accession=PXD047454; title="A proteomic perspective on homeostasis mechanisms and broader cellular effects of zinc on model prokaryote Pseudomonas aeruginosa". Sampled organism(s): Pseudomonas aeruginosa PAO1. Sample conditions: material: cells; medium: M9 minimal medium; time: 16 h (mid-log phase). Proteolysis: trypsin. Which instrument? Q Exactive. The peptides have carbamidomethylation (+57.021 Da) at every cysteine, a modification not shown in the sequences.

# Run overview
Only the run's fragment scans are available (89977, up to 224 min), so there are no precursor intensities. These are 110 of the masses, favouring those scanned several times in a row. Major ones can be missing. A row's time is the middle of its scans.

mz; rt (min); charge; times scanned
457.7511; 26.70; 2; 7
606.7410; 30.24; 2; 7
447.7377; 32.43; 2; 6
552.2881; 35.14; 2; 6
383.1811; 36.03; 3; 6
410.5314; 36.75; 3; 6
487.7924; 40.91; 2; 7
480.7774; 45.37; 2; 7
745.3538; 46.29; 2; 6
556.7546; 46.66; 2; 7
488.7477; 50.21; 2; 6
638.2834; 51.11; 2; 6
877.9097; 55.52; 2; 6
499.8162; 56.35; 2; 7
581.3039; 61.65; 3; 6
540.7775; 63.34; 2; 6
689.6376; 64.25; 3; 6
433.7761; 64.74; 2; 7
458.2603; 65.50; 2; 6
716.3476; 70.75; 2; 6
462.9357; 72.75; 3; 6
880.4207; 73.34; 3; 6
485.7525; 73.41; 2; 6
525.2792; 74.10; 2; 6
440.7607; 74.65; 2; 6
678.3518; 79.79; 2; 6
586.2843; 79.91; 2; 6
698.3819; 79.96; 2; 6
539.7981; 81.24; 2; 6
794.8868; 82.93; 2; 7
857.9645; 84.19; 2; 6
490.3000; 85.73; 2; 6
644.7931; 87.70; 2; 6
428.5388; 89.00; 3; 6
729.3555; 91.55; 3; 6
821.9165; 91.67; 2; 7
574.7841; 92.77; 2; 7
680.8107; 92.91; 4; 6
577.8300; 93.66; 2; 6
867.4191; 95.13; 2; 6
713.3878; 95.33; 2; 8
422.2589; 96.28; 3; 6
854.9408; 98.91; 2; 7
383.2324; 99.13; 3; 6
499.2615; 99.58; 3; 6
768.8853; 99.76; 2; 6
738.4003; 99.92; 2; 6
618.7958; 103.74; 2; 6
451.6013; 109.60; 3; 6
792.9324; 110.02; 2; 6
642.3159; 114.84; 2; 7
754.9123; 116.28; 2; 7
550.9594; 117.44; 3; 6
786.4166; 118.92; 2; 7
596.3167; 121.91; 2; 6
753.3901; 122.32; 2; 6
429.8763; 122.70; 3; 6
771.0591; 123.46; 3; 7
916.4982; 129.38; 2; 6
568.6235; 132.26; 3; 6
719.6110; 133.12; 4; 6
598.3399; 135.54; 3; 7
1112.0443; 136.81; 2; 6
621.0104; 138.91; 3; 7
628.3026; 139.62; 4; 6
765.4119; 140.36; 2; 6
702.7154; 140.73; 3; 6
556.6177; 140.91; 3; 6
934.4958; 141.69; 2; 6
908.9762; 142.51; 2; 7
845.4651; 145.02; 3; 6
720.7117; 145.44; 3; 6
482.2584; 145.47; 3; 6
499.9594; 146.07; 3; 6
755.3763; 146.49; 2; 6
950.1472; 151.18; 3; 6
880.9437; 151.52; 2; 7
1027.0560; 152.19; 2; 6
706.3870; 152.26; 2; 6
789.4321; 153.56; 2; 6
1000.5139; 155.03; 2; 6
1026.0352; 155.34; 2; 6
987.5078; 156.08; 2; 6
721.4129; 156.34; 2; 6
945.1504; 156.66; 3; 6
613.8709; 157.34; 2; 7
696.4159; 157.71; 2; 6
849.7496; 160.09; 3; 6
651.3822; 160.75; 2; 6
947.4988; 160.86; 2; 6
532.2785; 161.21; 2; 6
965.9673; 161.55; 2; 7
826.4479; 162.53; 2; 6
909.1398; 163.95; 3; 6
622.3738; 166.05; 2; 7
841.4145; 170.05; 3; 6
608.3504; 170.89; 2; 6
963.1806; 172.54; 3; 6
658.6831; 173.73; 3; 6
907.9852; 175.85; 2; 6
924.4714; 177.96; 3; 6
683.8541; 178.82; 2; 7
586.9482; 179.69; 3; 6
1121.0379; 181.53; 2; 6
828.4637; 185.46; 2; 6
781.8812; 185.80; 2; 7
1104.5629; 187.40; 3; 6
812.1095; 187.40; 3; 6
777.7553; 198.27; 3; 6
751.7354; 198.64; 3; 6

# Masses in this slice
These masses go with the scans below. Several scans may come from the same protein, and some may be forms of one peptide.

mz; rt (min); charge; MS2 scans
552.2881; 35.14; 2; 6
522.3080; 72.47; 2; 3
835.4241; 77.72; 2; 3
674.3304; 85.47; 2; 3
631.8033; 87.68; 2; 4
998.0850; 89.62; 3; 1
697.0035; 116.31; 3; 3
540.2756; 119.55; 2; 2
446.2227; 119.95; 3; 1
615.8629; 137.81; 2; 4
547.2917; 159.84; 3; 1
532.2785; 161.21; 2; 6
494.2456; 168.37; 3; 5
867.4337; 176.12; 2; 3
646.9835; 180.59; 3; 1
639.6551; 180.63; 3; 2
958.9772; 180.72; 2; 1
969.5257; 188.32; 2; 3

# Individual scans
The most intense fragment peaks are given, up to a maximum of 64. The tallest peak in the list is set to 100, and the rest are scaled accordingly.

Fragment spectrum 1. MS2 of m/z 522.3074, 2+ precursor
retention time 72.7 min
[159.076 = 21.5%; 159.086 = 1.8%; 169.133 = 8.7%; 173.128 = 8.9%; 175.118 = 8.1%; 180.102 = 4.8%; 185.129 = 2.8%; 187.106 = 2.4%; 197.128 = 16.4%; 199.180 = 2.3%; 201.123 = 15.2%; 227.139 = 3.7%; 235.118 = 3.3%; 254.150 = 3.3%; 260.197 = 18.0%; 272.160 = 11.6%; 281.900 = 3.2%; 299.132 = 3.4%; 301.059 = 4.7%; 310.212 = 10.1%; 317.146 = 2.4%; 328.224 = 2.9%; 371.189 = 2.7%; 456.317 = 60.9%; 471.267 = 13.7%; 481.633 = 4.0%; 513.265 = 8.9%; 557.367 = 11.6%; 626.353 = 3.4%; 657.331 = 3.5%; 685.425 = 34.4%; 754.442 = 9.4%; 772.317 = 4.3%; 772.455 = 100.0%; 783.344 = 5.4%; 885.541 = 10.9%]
Match: SAISGATPVLK - firm
Peak annotations: y_2 at 260.20 | y_4 at 456.32 | y_5 at 557.37 | y_7 at 685.43 | y_8 at 772.46 | y_9 at 885.54 | b_2 at 159.08 | b_3 at 272.16 | y_8-H2O at 754.44 | b_3-H2O at 254.15 | int(PV-CO) at 169.13 | int(IS-CO) at 173.13 | int(AI) at 185.13 | int(PV) at 197.13 | int(IS) at 201.12 | int(PVL) at 310.21 | int(SGAT) at 317.15

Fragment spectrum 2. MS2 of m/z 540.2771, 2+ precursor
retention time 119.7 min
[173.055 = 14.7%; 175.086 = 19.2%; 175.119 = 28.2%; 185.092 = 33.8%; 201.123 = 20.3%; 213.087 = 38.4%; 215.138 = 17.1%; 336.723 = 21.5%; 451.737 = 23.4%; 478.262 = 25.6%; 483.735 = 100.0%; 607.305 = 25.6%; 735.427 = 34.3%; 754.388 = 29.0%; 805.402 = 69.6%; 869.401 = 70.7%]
Match: LPDFEAM(ox)LK - firm
Peak annotations: y_4 at 478.26 | y_5 at 607.31 | y_6 at 754.39 | y_7 at 869.40 | y_8++ at 483.74 | y_7-CH4SO at 805.40 | int(PD-CO) at 185.09 | int(PD) at 213.09

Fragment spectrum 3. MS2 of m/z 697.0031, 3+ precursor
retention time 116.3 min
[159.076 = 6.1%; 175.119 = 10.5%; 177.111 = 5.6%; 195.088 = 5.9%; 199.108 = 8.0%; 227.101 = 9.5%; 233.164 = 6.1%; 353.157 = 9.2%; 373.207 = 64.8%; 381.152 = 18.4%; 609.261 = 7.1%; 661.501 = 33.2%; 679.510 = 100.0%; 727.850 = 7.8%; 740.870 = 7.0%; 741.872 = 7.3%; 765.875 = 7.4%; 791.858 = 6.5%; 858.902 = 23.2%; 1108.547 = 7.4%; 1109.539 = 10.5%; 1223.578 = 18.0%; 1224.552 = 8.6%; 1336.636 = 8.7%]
Match: DAGHIDTRPVTQYFDPEK - good
Peak annotations: y_3 at 373.21 | y_10 at 1223.58 | y_12++ at 740.87 | b_4 at 381.15 | b_6 at 609.26 | b_13++ at 727.85 | b_15++ at 858.90 | y_9-H2O at 1108.55 | a_2 at 159.08 | a_4 at 353.16 | int(GH) at 195.09 | int(PE-CO) at 199.11 | int(PE) at 227.10

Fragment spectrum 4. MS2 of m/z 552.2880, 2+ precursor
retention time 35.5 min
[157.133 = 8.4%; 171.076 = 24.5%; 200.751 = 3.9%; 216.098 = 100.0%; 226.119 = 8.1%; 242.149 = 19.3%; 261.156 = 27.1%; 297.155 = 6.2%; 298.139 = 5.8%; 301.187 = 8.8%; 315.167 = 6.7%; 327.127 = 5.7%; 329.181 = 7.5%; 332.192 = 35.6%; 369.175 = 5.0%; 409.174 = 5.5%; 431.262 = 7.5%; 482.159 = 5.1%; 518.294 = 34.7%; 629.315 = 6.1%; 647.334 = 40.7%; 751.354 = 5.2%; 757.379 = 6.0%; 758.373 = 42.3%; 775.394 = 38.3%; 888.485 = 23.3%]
Match: SGALQESVANK - firm
Peak annotations: y_2 at 261.16 | y_3 at 332.19 | y_4 at 431.26 | y_5 at 518.29 | y_6 at 647.33 | y_7 at 775.39 | y_8 at 888.49 | b_3 at 216.10 | b_4 at 329.18 | y_3-NH3 at 315.17 | y_7-H2O at 757.38 | y_7-NH3 at 758.37 | a_4 at 301.19 | int(LQ) at 242.15

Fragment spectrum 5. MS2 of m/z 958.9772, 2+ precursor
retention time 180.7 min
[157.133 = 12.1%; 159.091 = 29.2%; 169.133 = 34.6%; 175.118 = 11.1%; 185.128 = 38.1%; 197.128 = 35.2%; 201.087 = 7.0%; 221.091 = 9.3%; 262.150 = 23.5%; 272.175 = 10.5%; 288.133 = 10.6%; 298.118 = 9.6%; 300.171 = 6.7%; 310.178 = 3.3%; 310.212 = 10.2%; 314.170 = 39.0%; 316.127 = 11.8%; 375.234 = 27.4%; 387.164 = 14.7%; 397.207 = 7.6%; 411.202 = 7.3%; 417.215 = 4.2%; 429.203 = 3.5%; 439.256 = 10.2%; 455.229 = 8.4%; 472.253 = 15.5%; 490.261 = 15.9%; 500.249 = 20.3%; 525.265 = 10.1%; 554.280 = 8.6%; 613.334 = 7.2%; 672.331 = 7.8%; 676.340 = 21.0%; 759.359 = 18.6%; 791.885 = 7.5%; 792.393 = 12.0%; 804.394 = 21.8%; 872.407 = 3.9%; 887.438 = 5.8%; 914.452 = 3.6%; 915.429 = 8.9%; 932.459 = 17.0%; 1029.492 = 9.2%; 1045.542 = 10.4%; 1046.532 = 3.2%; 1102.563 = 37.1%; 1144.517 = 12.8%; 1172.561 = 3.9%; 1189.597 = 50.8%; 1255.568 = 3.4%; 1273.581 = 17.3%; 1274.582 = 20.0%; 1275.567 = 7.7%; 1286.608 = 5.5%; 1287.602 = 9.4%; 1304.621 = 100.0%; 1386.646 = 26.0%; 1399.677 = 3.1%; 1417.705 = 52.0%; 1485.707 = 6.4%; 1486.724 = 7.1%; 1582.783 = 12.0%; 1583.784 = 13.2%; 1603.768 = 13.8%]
Match: LAEWLDSGLQQWDISR - firm
Peak annotations: y_1 at 175.12 | y_2 at 262.15 | y_3 at 375.23 | y_4 at 490.26 | y_5 at 676.34 | y_6 at 804.39 | y_7 at 932.46 | y_8 at 1045.54 | y_9 at 1102.56 | y_10 at 1189.60 | y_11 at 1304.62 | y_12 at 1417.71 | b_2 at 185.13 | b_3 at 314.17 | b_4 at 500.25 | b_5 at 613.33 | b_8 at 872.41 | y_4-H2O at 472.25 | y_7-H2O at 914.45 | y_7-NH3 at 915.43 | y_10-NH3 at 1172.56 | y_11-H2O at 1286.61 | y_11-NH3 at 1287.60 | a_2 at 157.13 | int(AE) at 201.09 | int(WL-CO) at 272.18 | int(EW-CO) at 288.13 | int(EW-H2O) at 298.12 | int(WL) at 300.17 | int(EW) at 316.13 | int(AEW) at 387.16 | W immonium at 159.09
Further peaks fit a co-eluting peptide: YGIPVIEDAAQSFGASYK [z=2] - b_2 at 221.09 | y_2 at 310.18 | y_3 at 397.21 | y_5 at 525.27 | y_6 at 672.33 | y_10 at 1029.49 | y_11 at 1144.52 | y_13 at 1386.65

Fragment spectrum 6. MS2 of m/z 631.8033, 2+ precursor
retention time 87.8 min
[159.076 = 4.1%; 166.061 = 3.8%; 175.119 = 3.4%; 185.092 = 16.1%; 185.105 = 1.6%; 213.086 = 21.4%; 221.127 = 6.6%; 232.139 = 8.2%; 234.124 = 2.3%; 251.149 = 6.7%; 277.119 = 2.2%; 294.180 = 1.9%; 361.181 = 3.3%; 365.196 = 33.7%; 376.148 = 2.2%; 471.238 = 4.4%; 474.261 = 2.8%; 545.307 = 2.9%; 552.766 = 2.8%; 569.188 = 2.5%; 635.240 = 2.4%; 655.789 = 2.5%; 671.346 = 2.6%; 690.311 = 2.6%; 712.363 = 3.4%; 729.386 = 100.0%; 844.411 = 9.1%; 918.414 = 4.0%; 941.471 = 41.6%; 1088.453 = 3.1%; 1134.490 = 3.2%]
Match: SAYPDPSALEGR - firm
Peak annotations: y_1 at 175.12 | y_2 at 232.14 | y_3 at 361.18 | y_4 at 474.26 | y_5 at 545.31 | y_7 at 729.39 | y_7++ at 365.20 | y_8 at 844.41 | y_9 at 941.47 | y_9++ at 471.24 | y_10++ at 552.77 | b_2 at 159.08 | y_7-NH3 at 712.36 | int(PS) at 185.09 | int(PD) at 213.09 | int(YPD) at 376.15

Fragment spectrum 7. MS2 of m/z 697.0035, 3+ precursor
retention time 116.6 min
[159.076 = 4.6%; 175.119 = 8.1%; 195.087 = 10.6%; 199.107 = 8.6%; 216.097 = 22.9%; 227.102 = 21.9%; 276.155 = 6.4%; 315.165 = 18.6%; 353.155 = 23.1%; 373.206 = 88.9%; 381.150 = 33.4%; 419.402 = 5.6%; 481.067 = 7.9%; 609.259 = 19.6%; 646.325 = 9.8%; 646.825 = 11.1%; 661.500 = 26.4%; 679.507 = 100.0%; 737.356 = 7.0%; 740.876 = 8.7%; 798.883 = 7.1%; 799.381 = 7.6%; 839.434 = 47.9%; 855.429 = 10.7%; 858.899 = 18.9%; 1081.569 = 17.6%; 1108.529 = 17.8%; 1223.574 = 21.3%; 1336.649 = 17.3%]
The same precursor as scan 3 and at about the same time. Recurring here: that scan's b_4, b_6, b_15++, y_3, y_10 and y_12++.
Match: DAGHIDTRPVTQYFDPEK - good
Peak annotations: y_2 at 276.16 | y_3 at 373.21 | y_10 at 1223.57 | y_12++ at 740.88 | b_4 at 381.15 | b_6 at 609.26 | b_12++ at 646.33 | b_15++ at 858.90 | y_9-H2O at 1108.53 | a_2 at 159.08 | a_3 at 216.10 | a_4 at 353.16 | int(GH) at 195.09 | int(PE-CO) at 199.11 | int(PE) at 227.10 | b_12++ isotope at 646.83

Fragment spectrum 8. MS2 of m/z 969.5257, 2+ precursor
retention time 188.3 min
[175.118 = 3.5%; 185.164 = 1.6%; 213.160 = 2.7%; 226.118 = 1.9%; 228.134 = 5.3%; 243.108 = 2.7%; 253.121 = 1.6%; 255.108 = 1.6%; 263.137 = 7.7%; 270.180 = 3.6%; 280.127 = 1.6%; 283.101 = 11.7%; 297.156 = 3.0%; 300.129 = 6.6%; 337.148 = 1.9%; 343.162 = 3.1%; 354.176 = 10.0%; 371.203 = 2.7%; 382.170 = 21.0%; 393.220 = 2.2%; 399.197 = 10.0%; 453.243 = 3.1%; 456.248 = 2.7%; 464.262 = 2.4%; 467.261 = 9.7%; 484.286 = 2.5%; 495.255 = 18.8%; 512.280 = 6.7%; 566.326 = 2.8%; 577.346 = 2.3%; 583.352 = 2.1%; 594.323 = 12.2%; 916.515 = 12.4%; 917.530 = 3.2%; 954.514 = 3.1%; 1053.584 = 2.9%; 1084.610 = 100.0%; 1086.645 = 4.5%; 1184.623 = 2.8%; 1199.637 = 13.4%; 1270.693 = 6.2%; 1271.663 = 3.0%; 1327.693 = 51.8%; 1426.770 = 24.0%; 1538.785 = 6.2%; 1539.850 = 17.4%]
Match: GNAGVLVGADPAPELLAAFR - good
Peak annotations: y_1 at 175.12 | y_3 at 393.22 | y_4 at 464.26 | y_5 at 577.35 | y_8 at 916.52 | y_10 at 1084.61 | y_11 at 1199.64 | y_13 at 1327.69 | y_14 at 1426.77 | y_15 at 1539.85 | b_3 at 243.11 | b_4 at 300.13 | b_5 at 399.20 | b_6 at 512.28 | b_4-NH3 at 283.10 | b_5-NH3 at 382.17 | b_6-NH3 at 495.26 | b_7-NH3 at 594.32 | a_5 at 371.20 | a_6 at 484.29 | int(VL-CO) at 185.16 | int(VL) at 213.16 | int(AGV) at 228.13 | int(GVL) at 270.18 | int(VGAD) at 343.16

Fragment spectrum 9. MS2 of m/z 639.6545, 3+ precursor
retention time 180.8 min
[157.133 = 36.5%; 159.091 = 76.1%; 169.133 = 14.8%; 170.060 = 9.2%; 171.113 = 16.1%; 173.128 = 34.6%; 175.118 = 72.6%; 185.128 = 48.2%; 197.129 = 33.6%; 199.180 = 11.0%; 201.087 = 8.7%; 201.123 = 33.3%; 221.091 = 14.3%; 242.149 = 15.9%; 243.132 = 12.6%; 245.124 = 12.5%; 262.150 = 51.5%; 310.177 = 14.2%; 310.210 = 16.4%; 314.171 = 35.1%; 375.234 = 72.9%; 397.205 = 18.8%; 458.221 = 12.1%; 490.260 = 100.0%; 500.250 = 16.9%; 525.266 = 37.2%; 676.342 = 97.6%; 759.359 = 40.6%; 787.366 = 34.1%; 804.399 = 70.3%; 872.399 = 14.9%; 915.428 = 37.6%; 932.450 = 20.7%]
The same neutral mass as scan 5, in a different charge state and at about the same time. Recurring here: scan 5's b_4, y_1, y_2, y_3, y_4, y_5, y_6 and y_7.
Match: LAEWLDSGLQQWDISR - firm
Peak annotations: y_1 at 175.12 | y_2 at 262.15 | y_3 at 375.23 | y_4 at 490.26 | y_5 at 676.34 | y_6 at 804.40 | y_7 at 932.45 | b_2 at 185.13 | b_3 at 314.17 | b_4 at 500.25 | y_2-NH3 at 245.12 | y_6-NH3 at 787.37 | y_7-NH3 at 915.43 | y_7-NH3++ at 458.22 | a_2 at 157.13 | int(GL) at 171.11 | int(IS-CO) at 173.13 | int(AE) at 201.09 | int(IS) at 201.12 | int(LQ) at 242.15 | W immonium at 159.09

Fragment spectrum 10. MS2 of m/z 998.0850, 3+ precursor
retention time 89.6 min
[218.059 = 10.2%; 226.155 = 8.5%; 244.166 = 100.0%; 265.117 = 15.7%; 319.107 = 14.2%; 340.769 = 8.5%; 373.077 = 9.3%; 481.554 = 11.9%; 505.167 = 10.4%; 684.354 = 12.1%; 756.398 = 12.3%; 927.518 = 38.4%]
Match: CGTADQYGDNCEACGATYAPTELKDPK - tentative
Peak annotations: y_2 at 244.17 | y_8 at 927.52 | b_2 at 218.06 | b_3 at 319.11 | b_5 at 505.17 | y_2-H2O at 226.16 | int(TY) at 265.12 | int(PTELKD) at 684.35

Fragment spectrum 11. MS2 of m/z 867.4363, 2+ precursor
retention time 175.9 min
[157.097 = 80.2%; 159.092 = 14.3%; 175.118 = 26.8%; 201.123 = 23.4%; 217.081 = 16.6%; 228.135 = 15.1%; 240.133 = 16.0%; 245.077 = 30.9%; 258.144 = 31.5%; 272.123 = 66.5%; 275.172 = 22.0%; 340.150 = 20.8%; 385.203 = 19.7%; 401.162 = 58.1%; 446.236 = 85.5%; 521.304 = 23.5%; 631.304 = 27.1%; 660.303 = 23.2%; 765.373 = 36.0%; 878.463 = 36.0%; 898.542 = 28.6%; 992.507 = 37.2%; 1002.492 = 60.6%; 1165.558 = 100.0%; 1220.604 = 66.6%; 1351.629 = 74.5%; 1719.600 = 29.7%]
Match: GVEDLDLNLEDFVQK - firm
Peak annotations: y_2 at 275.17 | y_4 at 521.30 | y_6 at 765.37 | y_7 at 878.46 | y_8 at 992.51 | y_10 at 1220.60 | b_2 at 157.10 | b_4 at 401.16 | a_3 at 258.14

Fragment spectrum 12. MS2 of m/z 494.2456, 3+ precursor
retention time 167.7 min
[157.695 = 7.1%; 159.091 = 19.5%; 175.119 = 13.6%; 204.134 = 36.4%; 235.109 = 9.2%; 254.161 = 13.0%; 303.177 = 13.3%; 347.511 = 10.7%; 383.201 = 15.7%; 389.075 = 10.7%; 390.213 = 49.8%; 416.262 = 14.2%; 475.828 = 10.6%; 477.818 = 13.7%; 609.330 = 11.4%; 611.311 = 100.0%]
Match: RPELDFDAFWGK - good
Peak annotations: y_2 at 204.13 | y_3 at 390.21 | b_2 at 254.16 | b_3 at 383.20 | b_5 at 611.31 | W immonium at 159.09

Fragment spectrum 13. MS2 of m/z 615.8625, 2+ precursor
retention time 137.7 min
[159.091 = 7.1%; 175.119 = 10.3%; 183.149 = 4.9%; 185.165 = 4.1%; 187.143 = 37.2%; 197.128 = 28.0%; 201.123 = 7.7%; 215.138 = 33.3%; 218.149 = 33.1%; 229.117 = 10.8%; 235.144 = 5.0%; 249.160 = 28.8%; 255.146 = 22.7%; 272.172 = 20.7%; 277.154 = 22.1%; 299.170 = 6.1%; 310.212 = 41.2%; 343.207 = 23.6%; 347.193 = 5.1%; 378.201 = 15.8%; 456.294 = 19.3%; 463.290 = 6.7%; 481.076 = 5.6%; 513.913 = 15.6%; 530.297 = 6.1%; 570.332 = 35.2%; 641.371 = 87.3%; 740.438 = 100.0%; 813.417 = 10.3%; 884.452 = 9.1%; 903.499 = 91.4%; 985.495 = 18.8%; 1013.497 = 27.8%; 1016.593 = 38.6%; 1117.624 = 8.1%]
Match: LTLYVANLAPR - firm
Peak annotations: y_1 at 175.12 | y_2 at 272.17 | y_3 at 343.21 | y_4 at 456.29 | y_5 at 570.33 | y_6 at 641.37 | y_7 at 740.44 | y_8 at 903.50 | y_9 at 1016.59 | y_10 at 1117.62 | b_2 at 215.14 | y_2-NH3 at 255.15 | y_5-NH3++ at 277.15 | b_2-H2O at 197.13 | b_3-H2O at 310.21 | a_2 at 187.14 | int(ANL) at 299.17 | int(TLY) at 378.20

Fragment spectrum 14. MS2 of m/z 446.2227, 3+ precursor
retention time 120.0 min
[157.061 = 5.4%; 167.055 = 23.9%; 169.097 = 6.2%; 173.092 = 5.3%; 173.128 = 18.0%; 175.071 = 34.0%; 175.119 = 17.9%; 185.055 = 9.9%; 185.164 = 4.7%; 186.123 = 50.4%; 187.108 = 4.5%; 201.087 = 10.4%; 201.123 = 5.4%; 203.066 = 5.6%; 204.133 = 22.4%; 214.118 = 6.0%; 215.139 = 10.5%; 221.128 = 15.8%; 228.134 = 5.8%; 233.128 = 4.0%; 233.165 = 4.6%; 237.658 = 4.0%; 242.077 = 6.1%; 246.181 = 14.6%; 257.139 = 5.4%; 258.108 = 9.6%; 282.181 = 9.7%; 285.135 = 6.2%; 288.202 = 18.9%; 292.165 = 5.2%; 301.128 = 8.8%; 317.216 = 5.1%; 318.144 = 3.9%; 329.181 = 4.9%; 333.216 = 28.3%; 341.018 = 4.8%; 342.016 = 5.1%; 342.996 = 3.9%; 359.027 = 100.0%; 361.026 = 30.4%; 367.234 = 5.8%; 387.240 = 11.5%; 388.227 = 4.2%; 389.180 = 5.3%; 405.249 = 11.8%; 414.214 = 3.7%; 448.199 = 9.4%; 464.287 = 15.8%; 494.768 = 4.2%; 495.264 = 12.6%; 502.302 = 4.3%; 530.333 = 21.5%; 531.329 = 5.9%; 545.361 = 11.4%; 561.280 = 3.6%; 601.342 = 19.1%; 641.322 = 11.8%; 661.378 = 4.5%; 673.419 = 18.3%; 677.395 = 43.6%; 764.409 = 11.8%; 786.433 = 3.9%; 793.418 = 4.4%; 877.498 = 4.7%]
Match: DSGAELYHFIGK - firm
Peak annotations: y_2 at 204.13 | y_3 at 317.22 | y_4 at 464.29 | y_5 at 601.34 | y_6 at 764.41 | y_7 at 877.50 | b_2 at 203.07 | y_2-H2O at 186.12 | y_2-NH3 at 187.11 | y_8-H2O++ at 494.77 | y_8-NH3++ at 495.26 | b_2-H2O at 185.06 | b_3-H2O at 242.08 | a_2 at 175.07
Further peaks fit a co-eluting peptide: YKLPYGAVISVK [z=3] - y_2 at 246.18 | b_2 at 292.17 | y_3 at 333.22 | b_3 at 405.25 | b_4 at 502.30 | y_5 at 545.36 | y_7 at 673.42 | b_7 at 793.42

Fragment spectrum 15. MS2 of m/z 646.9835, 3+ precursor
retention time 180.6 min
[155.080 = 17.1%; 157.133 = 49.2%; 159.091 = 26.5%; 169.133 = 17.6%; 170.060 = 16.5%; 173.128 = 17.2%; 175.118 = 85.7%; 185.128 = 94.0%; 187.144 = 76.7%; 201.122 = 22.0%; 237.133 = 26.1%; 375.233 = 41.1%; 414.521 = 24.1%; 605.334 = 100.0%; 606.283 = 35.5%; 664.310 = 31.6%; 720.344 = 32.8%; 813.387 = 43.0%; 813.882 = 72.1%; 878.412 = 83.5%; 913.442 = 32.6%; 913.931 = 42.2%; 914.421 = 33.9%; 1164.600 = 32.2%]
Match: LAEWLDSGLQQWDISR with a sodium ion in place of a proton (+21.982 Da) (unlocalised) - tentative
Peak annotations: y_1 at 175.12 | y_3 at 375.23 | y_12++ at 720.34 | y_13++ at 813.39 | b_2 at 185.13 | a_2 at 157.13 | int(IS-CO) at 173.13 | int(IS) at 201.12 | W immonium at 159.09 | y_13++ isotope at 813.88

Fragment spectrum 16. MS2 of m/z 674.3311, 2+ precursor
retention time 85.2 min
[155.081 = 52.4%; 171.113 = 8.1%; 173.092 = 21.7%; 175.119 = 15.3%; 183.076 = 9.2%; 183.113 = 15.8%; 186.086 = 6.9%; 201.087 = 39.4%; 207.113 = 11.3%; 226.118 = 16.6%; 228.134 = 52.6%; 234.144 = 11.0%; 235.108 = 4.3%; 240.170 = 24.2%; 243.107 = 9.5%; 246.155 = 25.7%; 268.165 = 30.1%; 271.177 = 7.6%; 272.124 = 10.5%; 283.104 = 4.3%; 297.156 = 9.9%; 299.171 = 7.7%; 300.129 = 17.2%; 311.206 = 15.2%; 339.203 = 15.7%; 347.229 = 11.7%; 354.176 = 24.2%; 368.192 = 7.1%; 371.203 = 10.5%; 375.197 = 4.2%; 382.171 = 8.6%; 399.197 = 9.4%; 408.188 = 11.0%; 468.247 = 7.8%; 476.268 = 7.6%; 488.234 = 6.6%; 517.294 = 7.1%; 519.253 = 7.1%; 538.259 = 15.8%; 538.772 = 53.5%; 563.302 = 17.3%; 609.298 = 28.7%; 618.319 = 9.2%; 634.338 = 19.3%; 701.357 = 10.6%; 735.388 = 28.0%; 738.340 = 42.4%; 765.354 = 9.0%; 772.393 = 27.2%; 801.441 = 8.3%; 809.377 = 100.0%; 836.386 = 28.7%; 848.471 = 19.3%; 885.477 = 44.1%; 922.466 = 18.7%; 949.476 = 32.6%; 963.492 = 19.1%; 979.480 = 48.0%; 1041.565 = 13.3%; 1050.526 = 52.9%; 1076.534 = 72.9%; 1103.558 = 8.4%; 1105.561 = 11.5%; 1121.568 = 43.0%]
Match: EAAPGIAEAYEAR - firm
Peak annotations: y_1 at 175.12 | y_2 at 246.16 | y_3 at 375.20 | y_4 at 538.26 | y_5 at 609.30 | y_6 at 738.34 | y_7 at 809.38 | y_8 at 922.47 | y_9 at 979.48 | y_10 at 1076.53 | y_10++ at 538.77 | b_2 at 201.09 | b_3 at 272.12 | b_2-H2O at 183.08 | b_5-H2O at 408.19 | a_2 at 173.09 | int(APG) at 226.12 | int(PGI) at 268.17 | int(AAPG) at 297.16 | int(APGI) at 339.20 | int(PGIAE) at 468.25

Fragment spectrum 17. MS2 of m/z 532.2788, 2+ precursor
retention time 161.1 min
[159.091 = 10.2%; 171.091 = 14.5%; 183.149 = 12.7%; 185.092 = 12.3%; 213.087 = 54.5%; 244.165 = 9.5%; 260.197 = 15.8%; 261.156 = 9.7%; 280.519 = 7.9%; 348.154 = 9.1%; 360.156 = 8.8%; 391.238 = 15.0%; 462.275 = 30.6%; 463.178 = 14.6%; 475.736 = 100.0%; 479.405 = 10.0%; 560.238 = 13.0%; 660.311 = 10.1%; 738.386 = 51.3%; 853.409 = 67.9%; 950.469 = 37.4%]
Against scan 2, this peptide measures about 16.00 Da lighter. Moved by the same mass, divided by the ion's charge: that scan's y_4 to 462.28, y_6 to 738.39, y_7 to 853.41, y_8++ to 475.74.
Match: LPDFEAMLK - firm
Peak annotations: y_2 at 260.20 | y_3 at 391.24 | y_4 at 462.28 | y_6 at 738.39 | y_7 at 853.41 | y_8 at 950.47 | y_8++ at 475.74 | a_2 at 183.15 | int(PD-CO) at 185.09 | int(PD) at 213.09 | int(FEA) at 348.15 | int(PDF) at 360.16 | int(PDFEA) at 560.24

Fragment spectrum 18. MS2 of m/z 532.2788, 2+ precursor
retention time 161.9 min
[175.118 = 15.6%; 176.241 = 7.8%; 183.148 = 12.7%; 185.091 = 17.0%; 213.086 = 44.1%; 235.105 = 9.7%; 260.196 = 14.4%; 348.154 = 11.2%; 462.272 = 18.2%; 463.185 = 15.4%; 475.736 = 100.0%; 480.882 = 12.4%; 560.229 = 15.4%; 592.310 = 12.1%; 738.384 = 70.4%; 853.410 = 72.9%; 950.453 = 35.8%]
The same precursor as scan 17. Recurring here: that scan's y_2, y_4, y_6, y_7, y_8 and y_8++.
Match: LPDFEAMLK - firm
Peak annotations: y_2 at 260.20 | y_4 at 462.27 | y_6 at 738.38 | y_7 at 853.41 | y_8 at 950.45 | y_8++ at 475.74 | a_2 at 183.15 | int(PD-CO) at 185.09 | int(PD) at 213.09 | int(FEA) at 348.15 | int(PDFEA) at 560.23

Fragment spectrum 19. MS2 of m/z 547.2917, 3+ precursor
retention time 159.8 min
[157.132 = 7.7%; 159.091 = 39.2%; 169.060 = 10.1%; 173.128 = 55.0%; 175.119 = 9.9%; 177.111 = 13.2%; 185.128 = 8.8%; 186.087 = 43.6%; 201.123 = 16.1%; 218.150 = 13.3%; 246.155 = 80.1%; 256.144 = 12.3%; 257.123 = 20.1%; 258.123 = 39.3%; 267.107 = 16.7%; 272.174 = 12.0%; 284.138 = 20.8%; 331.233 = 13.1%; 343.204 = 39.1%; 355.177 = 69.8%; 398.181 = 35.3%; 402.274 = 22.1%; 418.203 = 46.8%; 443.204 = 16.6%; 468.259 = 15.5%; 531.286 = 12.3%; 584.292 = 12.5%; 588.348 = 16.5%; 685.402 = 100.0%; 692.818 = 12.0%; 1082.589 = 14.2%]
Match: ANAWIAEQAPWALAK - firm
Peak annotations: y_2 at 218.15 | y_3 at 331.23 | y_4 at 402.27 | y_5 at 588.35 | y_6 at 685.40 | y_6++ at 343.20 | b_2 at 186.09 | b_3 at 257.12 | b_4 at 443.20 | y_2-NH3 at 201.12 | b_2-NH3 at 169.06 | int(IA-CO) at 157.13 | int(IA) at 185.13 | int(PW-CO) at 256.14 | int(AW) at 258.12 | int(PW) at 284.14 | int(APW) at 355.18 | int(PWAL) at 468.26 | W immonium at 159.09

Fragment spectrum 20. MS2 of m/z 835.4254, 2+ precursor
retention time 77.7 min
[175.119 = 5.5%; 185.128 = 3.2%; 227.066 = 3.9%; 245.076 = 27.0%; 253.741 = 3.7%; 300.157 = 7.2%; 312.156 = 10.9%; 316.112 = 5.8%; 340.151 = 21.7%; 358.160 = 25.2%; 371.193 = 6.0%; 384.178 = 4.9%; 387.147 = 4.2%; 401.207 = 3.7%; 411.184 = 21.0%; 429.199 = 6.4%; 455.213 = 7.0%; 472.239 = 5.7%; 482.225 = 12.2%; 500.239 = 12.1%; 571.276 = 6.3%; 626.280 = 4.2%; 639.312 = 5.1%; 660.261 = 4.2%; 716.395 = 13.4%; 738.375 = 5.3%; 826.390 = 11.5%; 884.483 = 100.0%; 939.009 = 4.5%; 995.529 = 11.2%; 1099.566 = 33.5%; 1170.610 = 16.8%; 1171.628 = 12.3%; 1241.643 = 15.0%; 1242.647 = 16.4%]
Match: EDLAAASQPAGNGELVK - good
Peak annotations: y_7 at 716.40 | y_9 at 884.48 | y_11 at 1099.57 | y_12 at 1170.61 | y_13 at 1241.64 | b_2 at 245.08 | b_3 at 358.16 | b_4 at 429.20 | b_5 at 500.24 | b_6 at 571.28 | y_10-NH3 at 995.53 | b_2-H2O at 227.07 | b_3-H2O at 340.15 | b_4-H2O at 411.18 | b_5-H2O at 482.23 | a_5 at 472.24 | int(LA) at 185.13 | int(DLA) at 300.16 | int(DLAA) at 371.19 | y_13 isotope at 1242.65

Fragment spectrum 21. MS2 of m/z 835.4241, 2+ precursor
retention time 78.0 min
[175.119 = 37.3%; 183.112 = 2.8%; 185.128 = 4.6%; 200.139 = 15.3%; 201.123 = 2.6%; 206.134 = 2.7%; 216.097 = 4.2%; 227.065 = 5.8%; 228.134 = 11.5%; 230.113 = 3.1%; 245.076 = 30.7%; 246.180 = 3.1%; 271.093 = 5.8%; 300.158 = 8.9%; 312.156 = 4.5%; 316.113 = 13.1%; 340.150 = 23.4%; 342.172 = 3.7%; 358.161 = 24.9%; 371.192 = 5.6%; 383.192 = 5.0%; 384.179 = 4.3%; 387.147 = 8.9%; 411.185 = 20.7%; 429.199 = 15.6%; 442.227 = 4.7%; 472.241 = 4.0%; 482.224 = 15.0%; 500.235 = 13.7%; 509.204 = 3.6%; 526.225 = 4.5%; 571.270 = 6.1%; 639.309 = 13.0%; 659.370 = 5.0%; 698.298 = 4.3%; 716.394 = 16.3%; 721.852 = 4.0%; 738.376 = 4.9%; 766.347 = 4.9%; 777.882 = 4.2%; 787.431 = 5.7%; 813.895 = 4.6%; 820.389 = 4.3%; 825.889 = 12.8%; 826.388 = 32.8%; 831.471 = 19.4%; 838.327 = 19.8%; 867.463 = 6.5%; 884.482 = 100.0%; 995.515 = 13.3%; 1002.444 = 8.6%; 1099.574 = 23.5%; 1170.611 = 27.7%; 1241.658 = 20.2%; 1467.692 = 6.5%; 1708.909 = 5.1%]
Same precursor as scan 20 and at about the same time. Recurring here: scan 20's b_4, b_5, b_6, y_7, y_9, y_11, y_12 and y_13.
Match: EDLAAASQPAGNGELVK - firm
Peak annotations: y_2 at 246.18 | y_6 at 659.37 | y_7 at 716.39 | y_8 at 787.43 | y_9 at 884.48 | y_11 at 1099.57 | y_12 at 1170.61 | y_13 at 1241.66 | b_2 at 245.08 | b_3 at 358.16 | b_4 at 429.20 | b_5 at 500.24 | b_6 at 571.27 | y_9-NH3 at 867.46 | y_10-NH3 at 995.52 | b_2-H2O at 227.07 | b_3-H2O at 340.15 | b_4-H2O at 411.19 | b_5-H2O at 482.22 | a_5 at 472.24 | int(LA) at 185.13 | int(SQ) at 216.10 | int(AAS) at 230.11 | int(DLAA) at 371.19 | int(PAGNGE) at 526.23

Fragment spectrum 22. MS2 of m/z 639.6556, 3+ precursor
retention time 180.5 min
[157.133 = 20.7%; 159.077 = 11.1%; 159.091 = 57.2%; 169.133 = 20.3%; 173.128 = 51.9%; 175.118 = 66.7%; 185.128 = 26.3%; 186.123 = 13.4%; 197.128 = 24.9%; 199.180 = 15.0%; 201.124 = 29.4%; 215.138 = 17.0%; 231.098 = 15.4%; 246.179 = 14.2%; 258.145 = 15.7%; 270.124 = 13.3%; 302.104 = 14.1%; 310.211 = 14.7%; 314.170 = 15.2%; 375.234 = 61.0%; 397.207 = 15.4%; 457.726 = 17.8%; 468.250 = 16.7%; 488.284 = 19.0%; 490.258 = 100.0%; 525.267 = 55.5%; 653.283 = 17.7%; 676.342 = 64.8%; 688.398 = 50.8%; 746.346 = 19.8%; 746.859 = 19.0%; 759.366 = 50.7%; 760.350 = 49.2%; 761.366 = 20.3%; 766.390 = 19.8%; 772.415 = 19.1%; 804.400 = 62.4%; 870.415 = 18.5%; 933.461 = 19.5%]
Same precursor as scan 9 and at about the same time. Recurring here: scan 9's b_2, b_3, y_1, y_3, y_4, y_5 and y_6.
Match: LAEWLDSGLQQWDISR - good
Peak annotations: y_1 at 175.12 | y_3 at 375.23 | y_4 at 490.26 | y_5 at 676.34 | y_6 at 804.40 | b_2 at 185.13 | b_3 at 314.17 | y_7-H2O++ at 457.73 | a_2 at 157.13 | int(IS-CO) at 173.13 | int(IS) at 201.12 | int(SGL) at 258.15 | W immonium at 159.09

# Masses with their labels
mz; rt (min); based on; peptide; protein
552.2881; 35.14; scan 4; SGALQESVANK; metG
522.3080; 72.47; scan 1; SAISGATPVLK; metG
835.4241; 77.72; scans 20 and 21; EDLAAASQPAGNGELVK; metG
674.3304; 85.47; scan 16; EAAPGIAEAYEAR; metG
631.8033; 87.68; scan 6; SAYPDPSALEGR; metG
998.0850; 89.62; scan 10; CGTADQYGDNCEACGATYAPTELKDPK (uncertain); metG, if the peptide is right
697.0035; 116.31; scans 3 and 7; DAGHIDTRPVTQYFDPEK; metG
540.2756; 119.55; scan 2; LPDFEAM(ox)LK; metG
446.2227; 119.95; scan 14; DSGAELYHFIGK; metG
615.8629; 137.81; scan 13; LTLYVANLAPR; metG
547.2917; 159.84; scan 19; ANAWIAEQAPWALAK; metG
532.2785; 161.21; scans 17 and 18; LPDFEAMLK; metG
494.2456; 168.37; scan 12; RPELDFDAFWGK; metG
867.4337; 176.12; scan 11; GVEDLDLNLEDFVQK; metG
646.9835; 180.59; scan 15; LAEWLDSGLQQWDISR with a sodium ion in place of a proton (+21.982 Da) (unlocalised) (only a guess); metG, if the peptide is right
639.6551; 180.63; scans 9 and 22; LAEWLDSGLQQWDISR; metG
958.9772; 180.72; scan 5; LAEWLDSGLQQWDISR; metG
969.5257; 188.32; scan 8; GNAGVLVGADPAPELLAAFR; metG

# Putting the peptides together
- Scans 1, 2, 3, 4, 5, 6, 7, 8, 9, 11, 12, 13, 14, 16, 17, 18, 19, 20, 21 and 22: 14 peptides of Methionine--tRNA ligase (metG, Q9HYC7). These scans cover residues 115-132, 175-185, 194-202, 207-233, 271-294, 365-379, 402-434, 450-464, 548-564 and 618-640 of its 677 residues. Scans 10 and 15 may belong here too.